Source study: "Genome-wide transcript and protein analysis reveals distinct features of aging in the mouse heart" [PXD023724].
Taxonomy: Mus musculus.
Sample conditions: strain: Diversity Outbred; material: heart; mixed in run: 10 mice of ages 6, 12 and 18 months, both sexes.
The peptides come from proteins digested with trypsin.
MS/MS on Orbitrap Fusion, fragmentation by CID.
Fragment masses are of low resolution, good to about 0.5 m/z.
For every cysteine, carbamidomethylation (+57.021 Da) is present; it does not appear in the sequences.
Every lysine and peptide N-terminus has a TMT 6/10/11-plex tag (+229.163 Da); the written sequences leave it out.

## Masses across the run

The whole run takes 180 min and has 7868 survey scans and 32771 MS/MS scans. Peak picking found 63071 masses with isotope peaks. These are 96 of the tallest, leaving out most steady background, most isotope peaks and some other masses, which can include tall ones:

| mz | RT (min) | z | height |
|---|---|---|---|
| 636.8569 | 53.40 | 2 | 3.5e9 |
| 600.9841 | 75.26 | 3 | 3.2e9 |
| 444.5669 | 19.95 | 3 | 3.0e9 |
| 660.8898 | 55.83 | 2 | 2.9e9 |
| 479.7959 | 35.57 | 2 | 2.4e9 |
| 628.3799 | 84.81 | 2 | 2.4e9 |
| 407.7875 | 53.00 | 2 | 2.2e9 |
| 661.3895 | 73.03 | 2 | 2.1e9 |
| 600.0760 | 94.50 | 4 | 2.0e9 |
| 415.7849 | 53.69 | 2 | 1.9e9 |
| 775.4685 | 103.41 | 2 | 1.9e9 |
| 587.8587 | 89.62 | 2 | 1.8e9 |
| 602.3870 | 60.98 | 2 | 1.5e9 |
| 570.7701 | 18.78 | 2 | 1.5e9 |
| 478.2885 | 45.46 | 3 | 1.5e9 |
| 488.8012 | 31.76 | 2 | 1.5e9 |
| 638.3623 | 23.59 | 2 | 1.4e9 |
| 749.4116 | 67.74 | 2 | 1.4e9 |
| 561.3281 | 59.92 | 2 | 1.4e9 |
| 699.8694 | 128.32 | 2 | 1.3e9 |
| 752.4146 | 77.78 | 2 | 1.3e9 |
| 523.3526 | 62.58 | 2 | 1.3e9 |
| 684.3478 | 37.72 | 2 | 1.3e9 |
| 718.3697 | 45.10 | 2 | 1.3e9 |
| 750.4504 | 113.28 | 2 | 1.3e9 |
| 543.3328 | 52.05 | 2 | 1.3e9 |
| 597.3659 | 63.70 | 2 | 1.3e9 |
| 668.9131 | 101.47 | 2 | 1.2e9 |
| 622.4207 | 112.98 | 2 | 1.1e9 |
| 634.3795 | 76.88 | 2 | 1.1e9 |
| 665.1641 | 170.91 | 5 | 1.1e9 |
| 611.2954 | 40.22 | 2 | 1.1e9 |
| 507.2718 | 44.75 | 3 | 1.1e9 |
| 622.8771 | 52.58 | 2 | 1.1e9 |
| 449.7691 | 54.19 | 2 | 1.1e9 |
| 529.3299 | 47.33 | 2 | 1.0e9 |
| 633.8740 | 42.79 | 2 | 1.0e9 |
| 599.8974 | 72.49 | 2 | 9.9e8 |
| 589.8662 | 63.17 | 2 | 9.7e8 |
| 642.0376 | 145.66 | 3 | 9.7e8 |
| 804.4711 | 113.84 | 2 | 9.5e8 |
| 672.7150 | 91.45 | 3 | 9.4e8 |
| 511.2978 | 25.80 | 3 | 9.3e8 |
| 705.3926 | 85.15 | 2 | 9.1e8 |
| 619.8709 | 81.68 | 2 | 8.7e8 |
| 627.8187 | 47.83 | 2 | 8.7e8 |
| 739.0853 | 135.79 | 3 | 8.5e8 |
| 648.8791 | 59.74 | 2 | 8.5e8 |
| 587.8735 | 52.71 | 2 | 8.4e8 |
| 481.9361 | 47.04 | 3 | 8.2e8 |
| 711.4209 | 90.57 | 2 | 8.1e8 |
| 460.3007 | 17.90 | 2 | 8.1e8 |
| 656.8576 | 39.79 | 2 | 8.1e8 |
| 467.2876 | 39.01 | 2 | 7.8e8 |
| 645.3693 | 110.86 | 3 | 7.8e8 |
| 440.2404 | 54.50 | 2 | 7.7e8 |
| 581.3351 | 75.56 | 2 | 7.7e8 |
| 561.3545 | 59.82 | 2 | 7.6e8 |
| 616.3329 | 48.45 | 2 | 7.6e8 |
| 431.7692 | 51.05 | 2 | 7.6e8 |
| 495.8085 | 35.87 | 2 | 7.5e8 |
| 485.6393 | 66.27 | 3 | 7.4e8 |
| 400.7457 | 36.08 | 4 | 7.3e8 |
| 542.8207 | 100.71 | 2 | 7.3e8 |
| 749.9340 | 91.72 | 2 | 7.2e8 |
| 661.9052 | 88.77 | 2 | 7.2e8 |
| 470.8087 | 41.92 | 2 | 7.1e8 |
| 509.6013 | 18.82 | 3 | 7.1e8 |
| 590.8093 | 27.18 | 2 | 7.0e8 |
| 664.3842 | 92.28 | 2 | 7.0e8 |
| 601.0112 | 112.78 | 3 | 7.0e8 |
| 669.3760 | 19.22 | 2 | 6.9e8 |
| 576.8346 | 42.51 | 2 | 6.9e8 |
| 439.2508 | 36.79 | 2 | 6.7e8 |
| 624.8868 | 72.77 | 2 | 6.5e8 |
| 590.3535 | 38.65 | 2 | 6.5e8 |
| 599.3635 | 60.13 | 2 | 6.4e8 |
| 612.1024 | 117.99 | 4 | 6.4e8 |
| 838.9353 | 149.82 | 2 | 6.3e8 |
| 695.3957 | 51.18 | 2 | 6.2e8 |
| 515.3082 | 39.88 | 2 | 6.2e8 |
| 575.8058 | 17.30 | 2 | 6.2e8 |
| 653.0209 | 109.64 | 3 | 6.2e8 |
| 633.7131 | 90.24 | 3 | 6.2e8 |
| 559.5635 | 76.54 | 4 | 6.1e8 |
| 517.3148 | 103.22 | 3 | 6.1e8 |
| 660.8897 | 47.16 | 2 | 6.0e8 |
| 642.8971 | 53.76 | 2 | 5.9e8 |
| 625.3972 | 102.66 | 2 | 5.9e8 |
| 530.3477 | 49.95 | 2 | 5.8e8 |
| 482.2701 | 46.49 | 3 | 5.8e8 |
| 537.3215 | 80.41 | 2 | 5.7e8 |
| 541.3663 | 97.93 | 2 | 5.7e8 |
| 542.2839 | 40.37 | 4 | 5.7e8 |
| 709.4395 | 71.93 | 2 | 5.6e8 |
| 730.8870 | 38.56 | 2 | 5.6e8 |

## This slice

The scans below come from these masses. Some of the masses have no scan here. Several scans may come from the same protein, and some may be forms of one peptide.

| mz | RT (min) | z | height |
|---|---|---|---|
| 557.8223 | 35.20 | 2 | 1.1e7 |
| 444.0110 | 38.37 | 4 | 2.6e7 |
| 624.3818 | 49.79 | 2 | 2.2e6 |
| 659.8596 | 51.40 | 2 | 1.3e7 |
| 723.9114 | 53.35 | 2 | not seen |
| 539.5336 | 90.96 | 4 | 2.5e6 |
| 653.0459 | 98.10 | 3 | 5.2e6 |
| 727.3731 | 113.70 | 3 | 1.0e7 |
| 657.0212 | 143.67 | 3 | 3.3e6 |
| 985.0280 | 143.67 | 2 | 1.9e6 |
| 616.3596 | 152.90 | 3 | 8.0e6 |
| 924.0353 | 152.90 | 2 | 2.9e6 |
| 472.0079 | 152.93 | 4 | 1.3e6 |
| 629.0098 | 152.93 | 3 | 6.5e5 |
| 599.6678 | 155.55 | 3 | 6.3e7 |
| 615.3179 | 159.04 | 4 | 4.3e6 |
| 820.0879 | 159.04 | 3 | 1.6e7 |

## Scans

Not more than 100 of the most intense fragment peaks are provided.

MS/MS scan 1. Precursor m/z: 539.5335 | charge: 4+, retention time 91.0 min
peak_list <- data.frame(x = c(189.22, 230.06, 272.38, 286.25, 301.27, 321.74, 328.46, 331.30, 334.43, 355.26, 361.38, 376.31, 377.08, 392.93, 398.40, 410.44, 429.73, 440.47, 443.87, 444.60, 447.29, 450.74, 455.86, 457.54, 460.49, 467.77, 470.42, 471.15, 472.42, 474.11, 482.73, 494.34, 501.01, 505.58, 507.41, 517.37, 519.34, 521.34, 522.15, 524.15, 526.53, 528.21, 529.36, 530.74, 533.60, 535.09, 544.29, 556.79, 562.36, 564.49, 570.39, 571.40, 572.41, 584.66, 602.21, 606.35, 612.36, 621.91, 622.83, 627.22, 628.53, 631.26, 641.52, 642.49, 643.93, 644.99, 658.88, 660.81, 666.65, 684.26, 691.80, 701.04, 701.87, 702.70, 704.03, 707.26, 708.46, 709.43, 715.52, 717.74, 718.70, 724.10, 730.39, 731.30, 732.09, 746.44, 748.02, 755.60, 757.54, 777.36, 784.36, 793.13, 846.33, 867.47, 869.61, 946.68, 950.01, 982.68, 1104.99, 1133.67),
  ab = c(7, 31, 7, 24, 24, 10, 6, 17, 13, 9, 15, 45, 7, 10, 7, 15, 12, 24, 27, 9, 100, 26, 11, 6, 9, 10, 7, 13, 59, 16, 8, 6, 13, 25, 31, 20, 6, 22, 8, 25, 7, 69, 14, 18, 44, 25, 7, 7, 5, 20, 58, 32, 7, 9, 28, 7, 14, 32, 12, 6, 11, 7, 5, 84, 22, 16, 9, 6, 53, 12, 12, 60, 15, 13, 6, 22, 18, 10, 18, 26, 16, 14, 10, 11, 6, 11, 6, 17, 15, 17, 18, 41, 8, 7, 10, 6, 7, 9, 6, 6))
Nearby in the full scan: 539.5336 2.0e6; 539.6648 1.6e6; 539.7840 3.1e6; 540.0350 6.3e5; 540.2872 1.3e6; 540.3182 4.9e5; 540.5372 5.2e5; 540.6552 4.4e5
First choice: no reliable match

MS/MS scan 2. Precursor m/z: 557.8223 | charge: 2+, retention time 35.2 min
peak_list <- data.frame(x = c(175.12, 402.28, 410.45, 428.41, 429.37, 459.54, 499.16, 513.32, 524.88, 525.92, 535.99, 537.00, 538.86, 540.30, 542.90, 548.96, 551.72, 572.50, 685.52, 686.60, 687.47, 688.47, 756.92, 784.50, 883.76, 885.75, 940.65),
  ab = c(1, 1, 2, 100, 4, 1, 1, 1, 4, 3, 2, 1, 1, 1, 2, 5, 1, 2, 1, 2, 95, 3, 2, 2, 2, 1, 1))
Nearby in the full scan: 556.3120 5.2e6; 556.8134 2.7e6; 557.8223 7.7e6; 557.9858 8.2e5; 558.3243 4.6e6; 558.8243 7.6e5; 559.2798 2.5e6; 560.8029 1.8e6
First choice: TAGLDPVGR, probability 0.99
Fragment ions: 410.45 (y4-H2O) | 428.41 (y4) | 429.37 (y4 isotope) | 548.96 (parent-H2O++) | 687.47 (b5) | 688.47 (b5 isotope)

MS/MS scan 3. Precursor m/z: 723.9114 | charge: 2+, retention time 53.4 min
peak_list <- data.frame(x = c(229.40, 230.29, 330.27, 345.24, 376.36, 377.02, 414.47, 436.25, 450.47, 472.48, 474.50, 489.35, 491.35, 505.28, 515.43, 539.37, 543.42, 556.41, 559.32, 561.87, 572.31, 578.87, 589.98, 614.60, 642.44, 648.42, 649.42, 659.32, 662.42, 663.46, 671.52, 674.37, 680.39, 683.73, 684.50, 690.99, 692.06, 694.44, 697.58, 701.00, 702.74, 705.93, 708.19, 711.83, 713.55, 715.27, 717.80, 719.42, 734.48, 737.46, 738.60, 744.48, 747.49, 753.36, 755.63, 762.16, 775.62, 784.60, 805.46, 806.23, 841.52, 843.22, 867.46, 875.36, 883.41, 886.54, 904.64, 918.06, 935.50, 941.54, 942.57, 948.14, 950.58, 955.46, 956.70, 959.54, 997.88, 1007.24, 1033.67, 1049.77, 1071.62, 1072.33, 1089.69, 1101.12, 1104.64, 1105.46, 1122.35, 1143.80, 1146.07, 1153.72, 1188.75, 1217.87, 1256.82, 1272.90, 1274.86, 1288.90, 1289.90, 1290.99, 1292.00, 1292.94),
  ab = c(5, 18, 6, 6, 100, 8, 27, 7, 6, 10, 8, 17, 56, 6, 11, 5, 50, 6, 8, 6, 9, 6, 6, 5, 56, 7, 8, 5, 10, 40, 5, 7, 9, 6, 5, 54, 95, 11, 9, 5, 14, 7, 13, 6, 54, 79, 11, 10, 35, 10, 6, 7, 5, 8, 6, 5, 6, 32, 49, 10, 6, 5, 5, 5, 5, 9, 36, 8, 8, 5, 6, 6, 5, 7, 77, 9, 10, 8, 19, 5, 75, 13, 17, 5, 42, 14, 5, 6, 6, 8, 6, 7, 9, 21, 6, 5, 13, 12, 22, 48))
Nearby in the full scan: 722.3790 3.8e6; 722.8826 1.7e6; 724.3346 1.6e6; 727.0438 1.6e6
First choice: LAEVAAGDDK, probability 0.99
Fragment ions: 376.36 (y1) | 414.47 (b2) | 491.35 (y2) | 515.43 (a3) | 543.42 (b3) | 642.44 (b4) | 663.46 (y4) | 713.55 (b5) | 715.27 (parent-H2O++) | 734.48 (y5) | 784.60 (b6) | 805.46 (y6) | 841.52 (b7) | 886.54 (y7-H2O) | 904.64 (y7) | 956.70 (b8) | 1033.67 (y8) | 1071.62 (b9) | 1104.64 (y9) | 1105.46 (y9 isotope)

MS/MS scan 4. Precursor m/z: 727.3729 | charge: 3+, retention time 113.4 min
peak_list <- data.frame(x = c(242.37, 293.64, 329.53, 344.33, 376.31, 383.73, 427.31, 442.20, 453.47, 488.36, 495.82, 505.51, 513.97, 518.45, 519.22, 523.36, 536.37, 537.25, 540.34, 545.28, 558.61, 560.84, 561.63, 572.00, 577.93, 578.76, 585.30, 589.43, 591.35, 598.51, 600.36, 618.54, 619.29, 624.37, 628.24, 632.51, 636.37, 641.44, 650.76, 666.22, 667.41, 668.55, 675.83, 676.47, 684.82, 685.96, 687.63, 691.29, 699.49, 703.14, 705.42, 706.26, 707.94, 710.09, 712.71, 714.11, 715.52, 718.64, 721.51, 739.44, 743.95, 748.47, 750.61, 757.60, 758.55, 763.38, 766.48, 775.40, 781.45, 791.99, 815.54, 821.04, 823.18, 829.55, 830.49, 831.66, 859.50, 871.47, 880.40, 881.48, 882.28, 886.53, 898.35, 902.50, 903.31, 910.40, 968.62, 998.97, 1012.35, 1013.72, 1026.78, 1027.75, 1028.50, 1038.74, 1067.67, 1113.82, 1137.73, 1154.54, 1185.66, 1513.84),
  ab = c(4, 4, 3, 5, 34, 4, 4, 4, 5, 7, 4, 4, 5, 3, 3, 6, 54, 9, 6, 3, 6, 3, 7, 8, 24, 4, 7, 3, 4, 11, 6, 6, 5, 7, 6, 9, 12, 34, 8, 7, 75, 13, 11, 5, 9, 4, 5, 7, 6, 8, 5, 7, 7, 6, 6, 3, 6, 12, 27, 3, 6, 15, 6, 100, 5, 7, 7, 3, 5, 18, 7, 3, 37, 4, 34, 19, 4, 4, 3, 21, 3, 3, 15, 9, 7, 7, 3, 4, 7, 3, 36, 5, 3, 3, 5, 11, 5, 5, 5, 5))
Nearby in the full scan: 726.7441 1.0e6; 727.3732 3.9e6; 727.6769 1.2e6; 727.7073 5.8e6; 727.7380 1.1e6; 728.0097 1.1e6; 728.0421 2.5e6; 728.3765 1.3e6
First choice: VDTSPTPVSWDVMCK, probability 0.99
Fragment ions: 376.31 (y1) | 536.37 (y2) | 537.25 (y2 isotope) | 545.28 (b3) | 577.93 (y7++) | 632.51 (b4) | 641.44 (b10-H2O++) | 667.41 (y3) | 668.55 (y3 isotope) | 675.83 (y9++) | 707.94 (b11++) | 721.51 (parent-H2O+++) | 748.47 (y4-H2O or b12-H2O++) | 757.60 (b12++) | 766.48 (y4) | 823.18 (b13++) | 830.49 (b6) | 831.66 (b6 isotope) | 881.48 (y5) | 882.28 (y5 isotope) | 1026.78 (b8) | 1027.75 (b8 isotope) | 1067.67 (y6) | 1113.82 (b9) | 1154.54 (y7) | 1513.84 (b12)

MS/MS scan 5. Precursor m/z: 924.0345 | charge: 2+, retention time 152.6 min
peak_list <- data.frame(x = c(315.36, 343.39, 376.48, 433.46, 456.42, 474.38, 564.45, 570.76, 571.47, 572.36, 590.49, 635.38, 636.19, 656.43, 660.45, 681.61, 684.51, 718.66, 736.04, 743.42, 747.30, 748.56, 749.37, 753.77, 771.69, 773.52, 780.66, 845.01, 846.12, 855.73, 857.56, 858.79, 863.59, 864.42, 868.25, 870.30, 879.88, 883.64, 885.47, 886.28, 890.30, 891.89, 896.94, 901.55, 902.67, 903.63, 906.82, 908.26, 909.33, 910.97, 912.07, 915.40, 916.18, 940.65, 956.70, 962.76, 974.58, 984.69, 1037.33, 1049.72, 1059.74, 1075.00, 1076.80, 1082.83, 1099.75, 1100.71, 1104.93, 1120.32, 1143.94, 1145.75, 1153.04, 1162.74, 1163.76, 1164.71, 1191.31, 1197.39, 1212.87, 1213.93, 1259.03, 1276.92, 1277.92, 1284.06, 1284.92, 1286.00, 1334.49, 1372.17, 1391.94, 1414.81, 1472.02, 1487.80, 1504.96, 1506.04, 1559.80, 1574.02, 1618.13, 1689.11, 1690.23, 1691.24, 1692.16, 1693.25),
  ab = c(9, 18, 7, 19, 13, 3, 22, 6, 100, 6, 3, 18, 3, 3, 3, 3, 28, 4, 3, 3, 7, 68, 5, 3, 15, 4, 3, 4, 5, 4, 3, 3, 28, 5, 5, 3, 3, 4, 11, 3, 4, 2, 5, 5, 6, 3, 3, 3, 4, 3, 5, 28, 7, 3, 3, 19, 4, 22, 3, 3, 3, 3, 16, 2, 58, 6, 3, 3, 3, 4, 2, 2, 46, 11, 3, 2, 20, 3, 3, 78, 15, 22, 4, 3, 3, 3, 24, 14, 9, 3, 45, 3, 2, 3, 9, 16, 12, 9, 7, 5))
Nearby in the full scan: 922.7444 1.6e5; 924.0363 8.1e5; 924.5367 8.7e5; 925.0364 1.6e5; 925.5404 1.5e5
First choice: ILDISNVDLAMGK, probability 0.99
Fragment ions: 315.36 (a1) | 343.39 (b1) | 376.48 (y1) | 433.46 (y2) | 456.42 (b2) | 564.45 (y3) | 571.47 (b3) | 572.36 (b3 isotope) | 635.38 (y4) | 636.19 (y4 isotope) | 684.51 (b4) | 748.56 (y5) | 749.37 (y5 isotope) | 771.69 (b5) | 863.59 (y6) | 864.42 (y6 isotope) | 915.40 (parent-H2O++) | 956.70 (a7) | 962.76 (y7) | 984.69 (b7) | 1059.74 (y8-NH3) | 1076.80 (y8) | 1099.75 (b8) | 1100.71 (b8 isotope) | 1145.75 (y9-H2O) | 1163.76 (y9) | 1164.71 (y9 isotope) | 1212.87 (b9) | 1213.93 (b9 isotope) | 1276.92 (y10) | 1277.92 (y10 isotope) | 1284.06 (b10) | 1284.92 (b10 isotope) | 1391.94 (y11) | 1414.81 (b11) | 1472.02 (b12) | 1504.96 (y12) | 1506.04 (y12 isotope)

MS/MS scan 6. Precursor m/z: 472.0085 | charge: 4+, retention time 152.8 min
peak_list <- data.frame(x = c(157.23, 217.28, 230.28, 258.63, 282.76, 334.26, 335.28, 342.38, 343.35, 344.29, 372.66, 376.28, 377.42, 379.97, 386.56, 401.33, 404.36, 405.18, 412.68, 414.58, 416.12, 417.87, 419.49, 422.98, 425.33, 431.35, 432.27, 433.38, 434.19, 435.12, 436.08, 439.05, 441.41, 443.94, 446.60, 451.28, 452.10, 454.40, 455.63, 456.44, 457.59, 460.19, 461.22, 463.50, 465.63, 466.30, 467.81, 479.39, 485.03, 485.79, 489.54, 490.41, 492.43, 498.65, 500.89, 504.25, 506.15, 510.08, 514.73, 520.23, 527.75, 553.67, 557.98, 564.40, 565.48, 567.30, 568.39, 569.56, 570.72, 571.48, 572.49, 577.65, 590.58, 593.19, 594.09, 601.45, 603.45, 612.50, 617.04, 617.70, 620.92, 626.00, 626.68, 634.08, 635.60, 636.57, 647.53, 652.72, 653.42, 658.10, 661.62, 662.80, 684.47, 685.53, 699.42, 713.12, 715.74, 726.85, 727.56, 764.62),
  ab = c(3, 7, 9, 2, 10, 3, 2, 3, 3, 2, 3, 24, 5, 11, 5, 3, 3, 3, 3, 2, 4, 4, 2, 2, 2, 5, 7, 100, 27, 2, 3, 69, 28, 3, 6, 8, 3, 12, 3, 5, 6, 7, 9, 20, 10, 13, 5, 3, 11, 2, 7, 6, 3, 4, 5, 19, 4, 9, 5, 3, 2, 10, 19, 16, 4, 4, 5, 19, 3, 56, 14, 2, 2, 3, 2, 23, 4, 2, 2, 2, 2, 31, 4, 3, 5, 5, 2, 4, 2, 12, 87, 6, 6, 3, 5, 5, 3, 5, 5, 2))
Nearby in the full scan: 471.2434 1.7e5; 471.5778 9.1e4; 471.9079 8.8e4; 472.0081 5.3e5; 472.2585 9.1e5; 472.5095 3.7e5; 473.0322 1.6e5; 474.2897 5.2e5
Against scan 5, the neutral mass is about 37.95 Da heavier. Recurring here: that scan's b1, b2, b3, b4, y1, y2 and y3.
First choice: ILDISNVDLAMGK plus a calcium ion in place of two protons (+37.947 Da), site not determined, probability 0.90
Fragment ions: 282.76 (y3++) | 343.35 (b1) | 376.28 (y1) | 377.42 (y1 isotope) | 433.38 (y2) | 434.19 (y2 isotope) | 456.44 (b2) | 557.98 (y8++) | 564.40 (y3) | 565.48 (y3 isotope) | 569.56 (b8++) | 571.48 (b3) | 572.49 (b3 isotope) | 601.45 (y9++) | 626.00 (b9++) | 658.10 (y10++) | 661.62 (b10++) | 684.47 (b4) | 685.53 (b4 isotope)

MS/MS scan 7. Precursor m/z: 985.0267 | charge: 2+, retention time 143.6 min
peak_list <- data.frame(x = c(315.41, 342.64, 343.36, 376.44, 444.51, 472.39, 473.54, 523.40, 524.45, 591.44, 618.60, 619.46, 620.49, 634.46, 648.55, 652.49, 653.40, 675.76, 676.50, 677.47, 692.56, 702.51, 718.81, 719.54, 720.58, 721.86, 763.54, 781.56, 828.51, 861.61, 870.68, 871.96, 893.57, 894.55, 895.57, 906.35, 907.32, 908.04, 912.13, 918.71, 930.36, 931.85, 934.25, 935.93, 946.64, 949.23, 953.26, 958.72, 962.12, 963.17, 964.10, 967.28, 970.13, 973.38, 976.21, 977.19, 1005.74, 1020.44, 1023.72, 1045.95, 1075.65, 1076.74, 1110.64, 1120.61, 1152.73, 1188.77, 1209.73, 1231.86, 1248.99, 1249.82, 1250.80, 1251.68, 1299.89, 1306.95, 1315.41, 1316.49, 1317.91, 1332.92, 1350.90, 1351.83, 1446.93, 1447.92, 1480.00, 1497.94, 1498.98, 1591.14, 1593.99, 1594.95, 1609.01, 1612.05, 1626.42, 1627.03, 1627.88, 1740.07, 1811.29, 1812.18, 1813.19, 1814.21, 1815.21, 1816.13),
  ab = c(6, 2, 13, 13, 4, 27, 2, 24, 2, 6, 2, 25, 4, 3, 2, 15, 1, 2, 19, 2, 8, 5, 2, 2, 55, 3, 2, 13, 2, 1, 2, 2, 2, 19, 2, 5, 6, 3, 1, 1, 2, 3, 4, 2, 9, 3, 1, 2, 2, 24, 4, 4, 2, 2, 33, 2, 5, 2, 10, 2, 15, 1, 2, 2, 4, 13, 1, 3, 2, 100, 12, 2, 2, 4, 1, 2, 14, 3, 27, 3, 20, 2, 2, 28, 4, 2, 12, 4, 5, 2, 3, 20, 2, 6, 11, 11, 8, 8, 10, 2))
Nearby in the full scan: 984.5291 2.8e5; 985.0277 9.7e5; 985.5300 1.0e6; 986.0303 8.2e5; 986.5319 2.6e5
First choice: IEFTPEQ[Deamidated]IEEFK, probability 0.99
Fragment ions: 315.41 (a1) | 343.36 (b1) | 376.44 (y1) | 444.51 (a2) | 472.39 (b2) | 473.54 (b2 isotope) | 523.40 (y2) | 524.45 (y2 isotope) | 591.44 (a3) | 619.46 (b3) | 620.49 (b3 isotope) | 634.46 (y3-H2O) | 652.49 (y3) | 653.40 (y3 isotope) | 692.56 (a4) | 702.51 (b4-H2O) | 720.58 (b4) | 781.56 (y4) | 894.55 (y5) | 895.57 (y5 isotope) | 946.64 (b6) | 976.21 (parent-H2O++) | 1005.74 (y6-H2O) | 1023.72 (y6) | 1075.65 (b7) | 1076.74 (b7 isotope) | 1152.73 (y7) | 1188.77 (b8) | 1231.86 (y8-H2O) | 1249.82 (y8) | 1250.80 (y8 isotope) | 1299.89 (b9-H2O) | 1317.91 (b9) | 1332.92 (y9-H2O) | 1350.90 (y9) | 1351.83 (y9 isotope) | 1446.93 (b10) | 1447.92 (b10 isotope) | 1480.00 (y10-H2O) | 1497.94 (y10) | 1498.98 (y10 isotope) | 1593.99 (b11) | 1594.95 (b11 isotope) | 1609.01 (y11-H2O) | 1627.03 (y11) | 1627.88 (y11 isotope)

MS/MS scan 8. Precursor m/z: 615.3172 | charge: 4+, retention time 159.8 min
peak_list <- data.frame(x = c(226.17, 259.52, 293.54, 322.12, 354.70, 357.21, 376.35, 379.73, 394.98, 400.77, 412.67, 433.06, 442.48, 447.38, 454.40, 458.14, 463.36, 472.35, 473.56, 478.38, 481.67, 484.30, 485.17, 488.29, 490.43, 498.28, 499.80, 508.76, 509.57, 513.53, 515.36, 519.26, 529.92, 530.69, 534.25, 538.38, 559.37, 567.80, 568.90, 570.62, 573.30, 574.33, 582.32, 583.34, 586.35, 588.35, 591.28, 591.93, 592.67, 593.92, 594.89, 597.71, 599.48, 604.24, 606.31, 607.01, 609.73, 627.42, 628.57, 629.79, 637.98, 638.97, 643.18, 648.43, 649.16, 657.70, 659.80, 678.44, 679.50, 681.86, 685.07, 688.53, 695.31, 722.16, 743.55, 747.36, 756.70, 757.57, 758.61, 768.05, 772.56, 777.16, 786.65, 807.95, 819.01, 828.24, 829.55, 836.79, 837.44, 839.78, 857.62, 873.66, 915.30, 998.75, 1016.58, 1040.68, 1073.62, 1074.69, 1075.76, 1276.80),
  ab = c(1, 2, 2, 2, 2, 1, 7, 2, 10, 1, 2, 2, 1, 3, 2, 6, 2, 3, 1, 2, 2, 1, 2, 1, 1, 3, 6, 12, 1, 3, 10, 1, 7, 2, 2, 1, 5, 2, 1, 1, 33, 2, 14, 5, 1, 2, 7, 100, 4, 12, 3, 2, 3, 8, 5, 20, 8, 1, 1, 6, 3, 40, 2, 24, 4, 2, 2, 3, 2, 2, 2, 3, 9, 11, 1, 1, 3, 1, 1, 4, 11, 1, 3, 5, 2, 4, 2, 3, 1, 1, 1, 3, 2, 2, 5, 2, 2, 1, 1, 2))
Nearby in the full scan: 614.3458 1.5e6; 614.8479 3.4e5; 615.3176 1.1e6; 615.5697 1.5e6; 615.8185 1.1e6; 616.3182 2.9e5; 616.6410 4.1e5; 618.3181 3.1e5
First choice: M[Oxidation]M[Oxidation]DFETFLPMLQHISK, probability 0.99
Fragment ions: 376.35 (y1) | 394.98 (y8+++) | 463.36 (y2) | 508.76 (b6++) | 515.36 (y11+++) | 582.32 (b7++) | 591.93 (y8++) | 638.97 (b8++) | 648.43 (y9++) | 722.16 (y10++) | 772.56 (y11++) | 873.66 (b12++) | 915.30 (b5) | 1016.58 (b6) | 1276.80 (b8)

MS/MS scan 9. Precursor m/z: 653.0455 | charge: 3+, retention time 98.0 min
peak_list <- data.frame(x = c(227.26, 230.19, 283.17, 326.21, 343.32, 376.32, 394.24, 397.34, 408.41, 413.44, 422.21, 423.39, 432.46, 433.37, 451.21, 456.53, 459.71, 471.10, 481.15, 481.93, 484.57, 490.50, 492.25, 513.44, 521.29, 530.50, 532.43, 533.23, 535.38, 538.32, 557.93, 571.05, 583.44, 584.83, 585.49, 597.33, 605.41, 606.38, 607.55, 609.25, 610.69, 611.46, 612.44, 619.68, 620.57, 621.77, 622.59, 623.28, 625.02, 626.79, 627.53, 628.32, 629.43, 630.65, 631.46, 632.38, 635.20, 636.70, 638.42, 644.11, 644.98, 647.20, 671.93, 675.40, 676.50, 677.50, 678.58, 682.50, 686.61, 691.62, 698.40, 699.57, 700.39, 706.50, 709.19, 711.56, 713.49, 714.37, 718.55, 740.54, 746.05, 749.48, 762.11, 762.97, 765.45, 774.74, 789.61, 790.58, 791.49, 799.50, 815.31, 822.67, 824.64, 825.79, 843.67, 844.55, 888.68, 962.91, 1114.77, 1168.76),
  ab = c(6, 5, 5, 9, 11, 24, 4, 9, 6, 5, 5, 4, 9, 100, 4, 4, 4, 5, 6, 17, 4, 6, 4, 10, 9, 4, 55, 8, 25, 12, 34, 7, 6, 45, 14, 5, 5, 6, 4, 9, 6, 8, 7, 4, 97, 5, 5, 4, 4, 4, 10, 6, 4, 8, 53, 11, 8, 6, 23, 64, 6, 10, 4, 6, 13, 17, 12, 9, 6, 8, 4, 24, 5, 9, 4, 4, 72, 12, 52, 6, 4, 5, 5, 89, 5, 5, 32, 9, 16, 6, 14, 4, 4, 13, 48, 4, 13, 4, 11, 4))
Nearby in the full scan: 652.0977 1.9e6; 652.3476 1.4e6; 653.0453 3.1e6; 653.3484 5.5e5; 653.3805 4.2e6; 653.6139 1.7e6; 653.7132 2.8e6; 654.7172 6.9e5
First choice: VIYTHPEVAWVGK, probability 0.99
Fragment ions: 376.32 (y1) | 433.37 (y2) | 532.43 (y3) | 535.38 (b7++) | 557.93 (y8++) | 584.83 (b8++) | 605.41 (b3) | 620.57 (b9++) | 647.20 (parent-H2O+++) | 706.50 (b4) | 713.49 (b10++) | 718.55 (y4) | 762.97 (b11++) | 789.61 (y5) | 790.58 (y5 isotope) | 791.49 (b12++) | 815.31 (y12++) | 843.67 (b5) | 844.55 (b5 isotope) | 888.68 (y6) | 1114.77 (y8) | 1168.76 (b8)

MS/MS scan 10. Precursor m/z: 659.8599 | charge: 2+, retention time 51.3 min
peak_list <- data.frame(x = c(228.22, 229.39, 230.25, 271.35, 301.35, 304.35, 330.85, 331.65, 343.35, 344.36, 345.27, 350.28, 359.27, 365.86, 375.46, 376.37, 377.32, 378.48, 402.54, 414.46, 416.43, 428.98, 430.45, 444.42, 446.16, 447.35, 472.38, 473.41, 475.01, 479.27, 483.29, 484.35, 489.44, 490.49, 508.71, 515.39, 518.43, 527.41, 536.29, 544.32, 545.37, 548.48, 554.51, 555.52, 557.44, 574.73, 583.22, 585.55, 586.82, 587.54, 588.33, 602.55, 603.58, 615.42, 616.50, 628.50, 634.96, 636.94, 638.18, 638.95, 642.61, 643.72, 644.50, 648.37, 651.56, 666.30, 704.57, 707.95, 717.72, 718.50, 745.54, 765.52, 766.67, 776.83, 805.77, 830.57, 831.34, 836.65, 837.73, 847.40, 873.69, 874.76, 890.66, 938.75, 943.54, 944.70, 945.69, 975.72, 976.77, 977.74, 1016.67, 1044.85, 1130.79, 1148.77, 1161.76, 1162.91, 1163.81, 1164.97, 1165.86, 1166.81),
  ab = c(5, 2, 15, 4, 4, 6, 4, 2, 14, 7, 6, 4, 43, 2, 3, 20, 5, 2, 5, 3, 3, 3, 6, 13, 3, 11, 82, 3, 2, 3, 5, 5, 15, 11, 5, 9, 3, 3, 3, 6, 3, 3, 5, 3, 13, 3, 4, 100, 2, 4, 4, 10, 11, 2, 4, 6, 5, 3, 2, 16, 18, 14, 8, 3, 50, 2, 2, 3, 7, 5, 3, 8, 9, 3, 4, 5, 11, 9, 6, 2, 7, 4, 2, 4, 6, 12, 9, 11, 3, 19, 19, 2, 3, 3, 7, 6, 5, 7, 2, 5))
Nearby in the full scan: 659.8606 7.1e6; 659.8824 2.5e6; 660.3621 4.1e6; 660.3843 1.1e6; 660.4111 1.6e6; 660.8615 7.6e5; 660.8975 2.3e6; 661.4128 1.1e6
First choice: unknown

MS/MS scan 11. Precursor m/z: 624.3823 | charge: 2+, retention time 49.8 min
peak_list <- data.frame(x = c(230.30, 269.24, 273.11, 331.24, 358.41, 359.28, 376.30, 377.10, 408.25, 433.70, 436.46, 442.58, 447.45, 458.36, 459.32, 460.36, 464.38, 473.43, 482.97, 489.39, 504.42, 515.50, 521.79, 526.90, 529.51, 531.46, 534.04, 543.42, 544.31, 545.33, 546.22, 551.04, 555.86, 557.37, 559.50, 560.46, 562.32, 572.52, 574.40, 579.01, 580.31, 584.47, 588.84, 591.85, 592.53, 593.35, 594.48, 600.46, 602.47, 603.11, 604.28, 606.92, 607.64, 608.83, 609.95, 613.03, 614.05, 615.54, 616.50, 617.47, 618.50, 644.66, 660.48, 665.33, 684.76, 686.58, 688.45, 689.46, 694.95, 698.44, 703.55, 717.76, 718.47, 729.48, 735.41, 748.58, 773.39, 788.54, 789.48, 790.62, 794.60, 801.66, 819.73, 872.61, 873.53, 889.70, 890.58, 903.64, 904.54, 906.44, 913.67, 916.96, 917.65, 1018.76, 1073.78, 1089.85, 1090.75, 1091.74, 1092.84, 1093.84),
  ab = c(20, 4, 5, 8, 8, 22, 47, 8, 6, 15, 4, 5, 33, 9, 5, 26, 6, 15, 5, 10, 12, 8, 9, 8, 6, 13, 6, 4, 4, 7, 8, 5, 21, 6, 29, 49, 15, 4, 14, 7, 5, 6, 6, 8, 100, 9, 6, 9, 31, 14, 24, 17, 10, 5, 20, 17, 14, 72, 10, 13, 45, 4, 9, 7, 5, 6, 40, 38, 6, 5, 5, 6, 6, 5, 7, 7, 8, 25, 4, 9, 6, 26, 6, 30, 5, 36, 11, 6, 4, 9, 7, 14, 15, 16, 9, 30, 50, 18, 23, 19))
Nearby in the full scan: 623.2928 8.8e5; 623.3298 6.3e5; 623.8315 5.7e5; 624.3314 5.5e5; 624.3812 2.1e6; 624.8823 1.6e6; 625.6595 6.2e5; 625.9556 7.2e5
First choice: ETVELAK, probability 0.98
Fragment ions: 331.24 (a1) | 358.41 (y1-H2O) | 359.28 (b1) | 376.30 (y1) | 447.45 (y2) | 460.36 (b2) | 531.46 (a3) | 543.42 (y3-NH3) | 559.50 (b3) | 560.46 (y3) | 615.54 (parent-H2O++) | 688.45 (b4) | 788.54 (y5) | 789.48 (y5 isotope) | 801.66 (b5) | 872.61 (b6) | 873.53 (b6 isotope) | 889.70 (y6) | 890.58 (y6 isotope)

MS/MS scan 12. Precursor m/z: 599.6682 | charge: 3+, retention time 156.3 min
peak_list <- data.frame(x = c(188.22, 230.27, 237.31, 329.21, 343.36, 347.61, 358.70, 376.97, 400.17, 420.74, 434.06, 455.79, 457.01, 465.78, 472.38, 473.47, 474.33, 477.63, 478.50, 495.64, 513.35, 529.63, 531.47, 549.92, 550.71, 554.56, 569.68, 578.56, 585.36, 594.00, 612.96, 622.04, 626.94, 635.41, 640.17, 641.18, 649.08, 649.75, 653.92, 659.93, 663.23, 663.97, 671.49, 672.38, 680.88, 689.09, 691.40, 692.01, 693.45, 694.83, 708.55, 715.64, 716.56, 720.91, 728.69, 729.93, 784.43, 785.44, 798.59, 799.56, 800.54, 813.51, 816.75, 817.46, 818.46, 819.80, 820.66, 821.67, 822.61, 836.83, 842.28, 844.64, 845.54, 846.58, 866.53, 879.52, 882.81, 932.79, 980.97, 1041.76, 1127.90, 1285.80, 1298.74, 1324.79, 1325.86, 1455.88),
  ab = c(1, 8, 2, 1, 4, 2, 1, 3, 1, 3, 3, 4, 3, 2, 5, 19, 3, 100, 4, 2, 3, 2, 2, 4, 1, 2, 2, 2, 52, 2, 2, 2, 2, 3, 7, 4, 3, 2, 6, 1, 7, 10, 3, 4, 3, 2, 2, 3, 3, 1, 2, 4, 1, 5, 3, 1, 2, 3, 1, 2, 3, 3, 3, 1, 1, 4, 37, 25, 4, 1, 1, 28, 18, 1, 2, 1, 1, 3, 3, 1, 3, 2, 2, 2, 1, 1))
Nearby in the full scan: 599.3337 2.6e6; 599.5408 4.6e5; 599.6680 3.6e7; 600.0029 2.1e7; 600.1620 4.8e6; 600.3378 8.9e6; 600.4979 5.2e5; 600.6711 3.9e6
First choice: not identified

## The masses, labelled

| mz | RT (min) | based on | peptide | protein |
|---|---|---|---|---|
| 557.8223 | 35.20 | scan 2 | TAGLDPVGR | Gnb2 |
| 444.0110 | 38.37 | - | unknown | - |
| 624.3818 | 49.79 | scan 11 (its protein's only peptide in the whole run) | ETVELAK | Mapda (rests on one peptide) |
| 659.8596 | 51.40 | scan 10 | unknown | - |
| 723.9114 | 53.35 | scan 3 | LAEVAAGDDK | Ywhaz |
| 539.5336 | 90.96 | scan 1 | unknown | - |
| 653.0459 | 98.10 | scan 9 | VIYTHPEVAWVGK | Dld |
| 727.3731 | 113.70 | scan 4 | VDTSPTPVSWDVMCK | Ndufb8 |
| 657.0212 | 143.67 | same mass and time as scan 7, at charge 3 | IEFTPEQ[Deamidated]IEEFK | Myl3 |
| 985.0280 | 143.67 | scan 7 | IEFTPEQ[Deamidated]IEEFK | Myl3 |
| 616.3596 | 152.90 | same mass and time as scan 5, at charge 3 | ILDISNVDLAMGK | Timm44 |
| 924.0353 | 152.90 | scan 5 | ILDISNVDLAMGK | Timm44 |
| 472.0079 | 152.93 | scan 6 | ILDISNVDLAMGK, carrying a calcium ion in place of two protons (+37.947 Da) at an undetermined site | Timm44 |
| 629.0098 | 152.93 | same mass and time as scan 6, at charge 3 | ILDISNVDLAMGK plus a calcium ion in place of two protons (+37.947 Da), site not determined | Timm44 |
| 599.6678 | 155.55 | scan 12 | unknown | - |
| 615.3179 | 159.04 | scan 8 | M[Oxidation]M[Oxidation]DFETFLPMLQHISK | Myl3 |
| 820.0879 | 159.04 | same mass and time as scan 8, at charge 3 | M[Oxidation]M[Oxidation]DFETFLPMLQHISK | Myl3 |

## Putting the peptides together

- Scans 7 and 8: 2 peptides of Myosin light chain 3 (Myl3, P09542). These scans cover residues 53-64 and 117-132 of its 204 residues.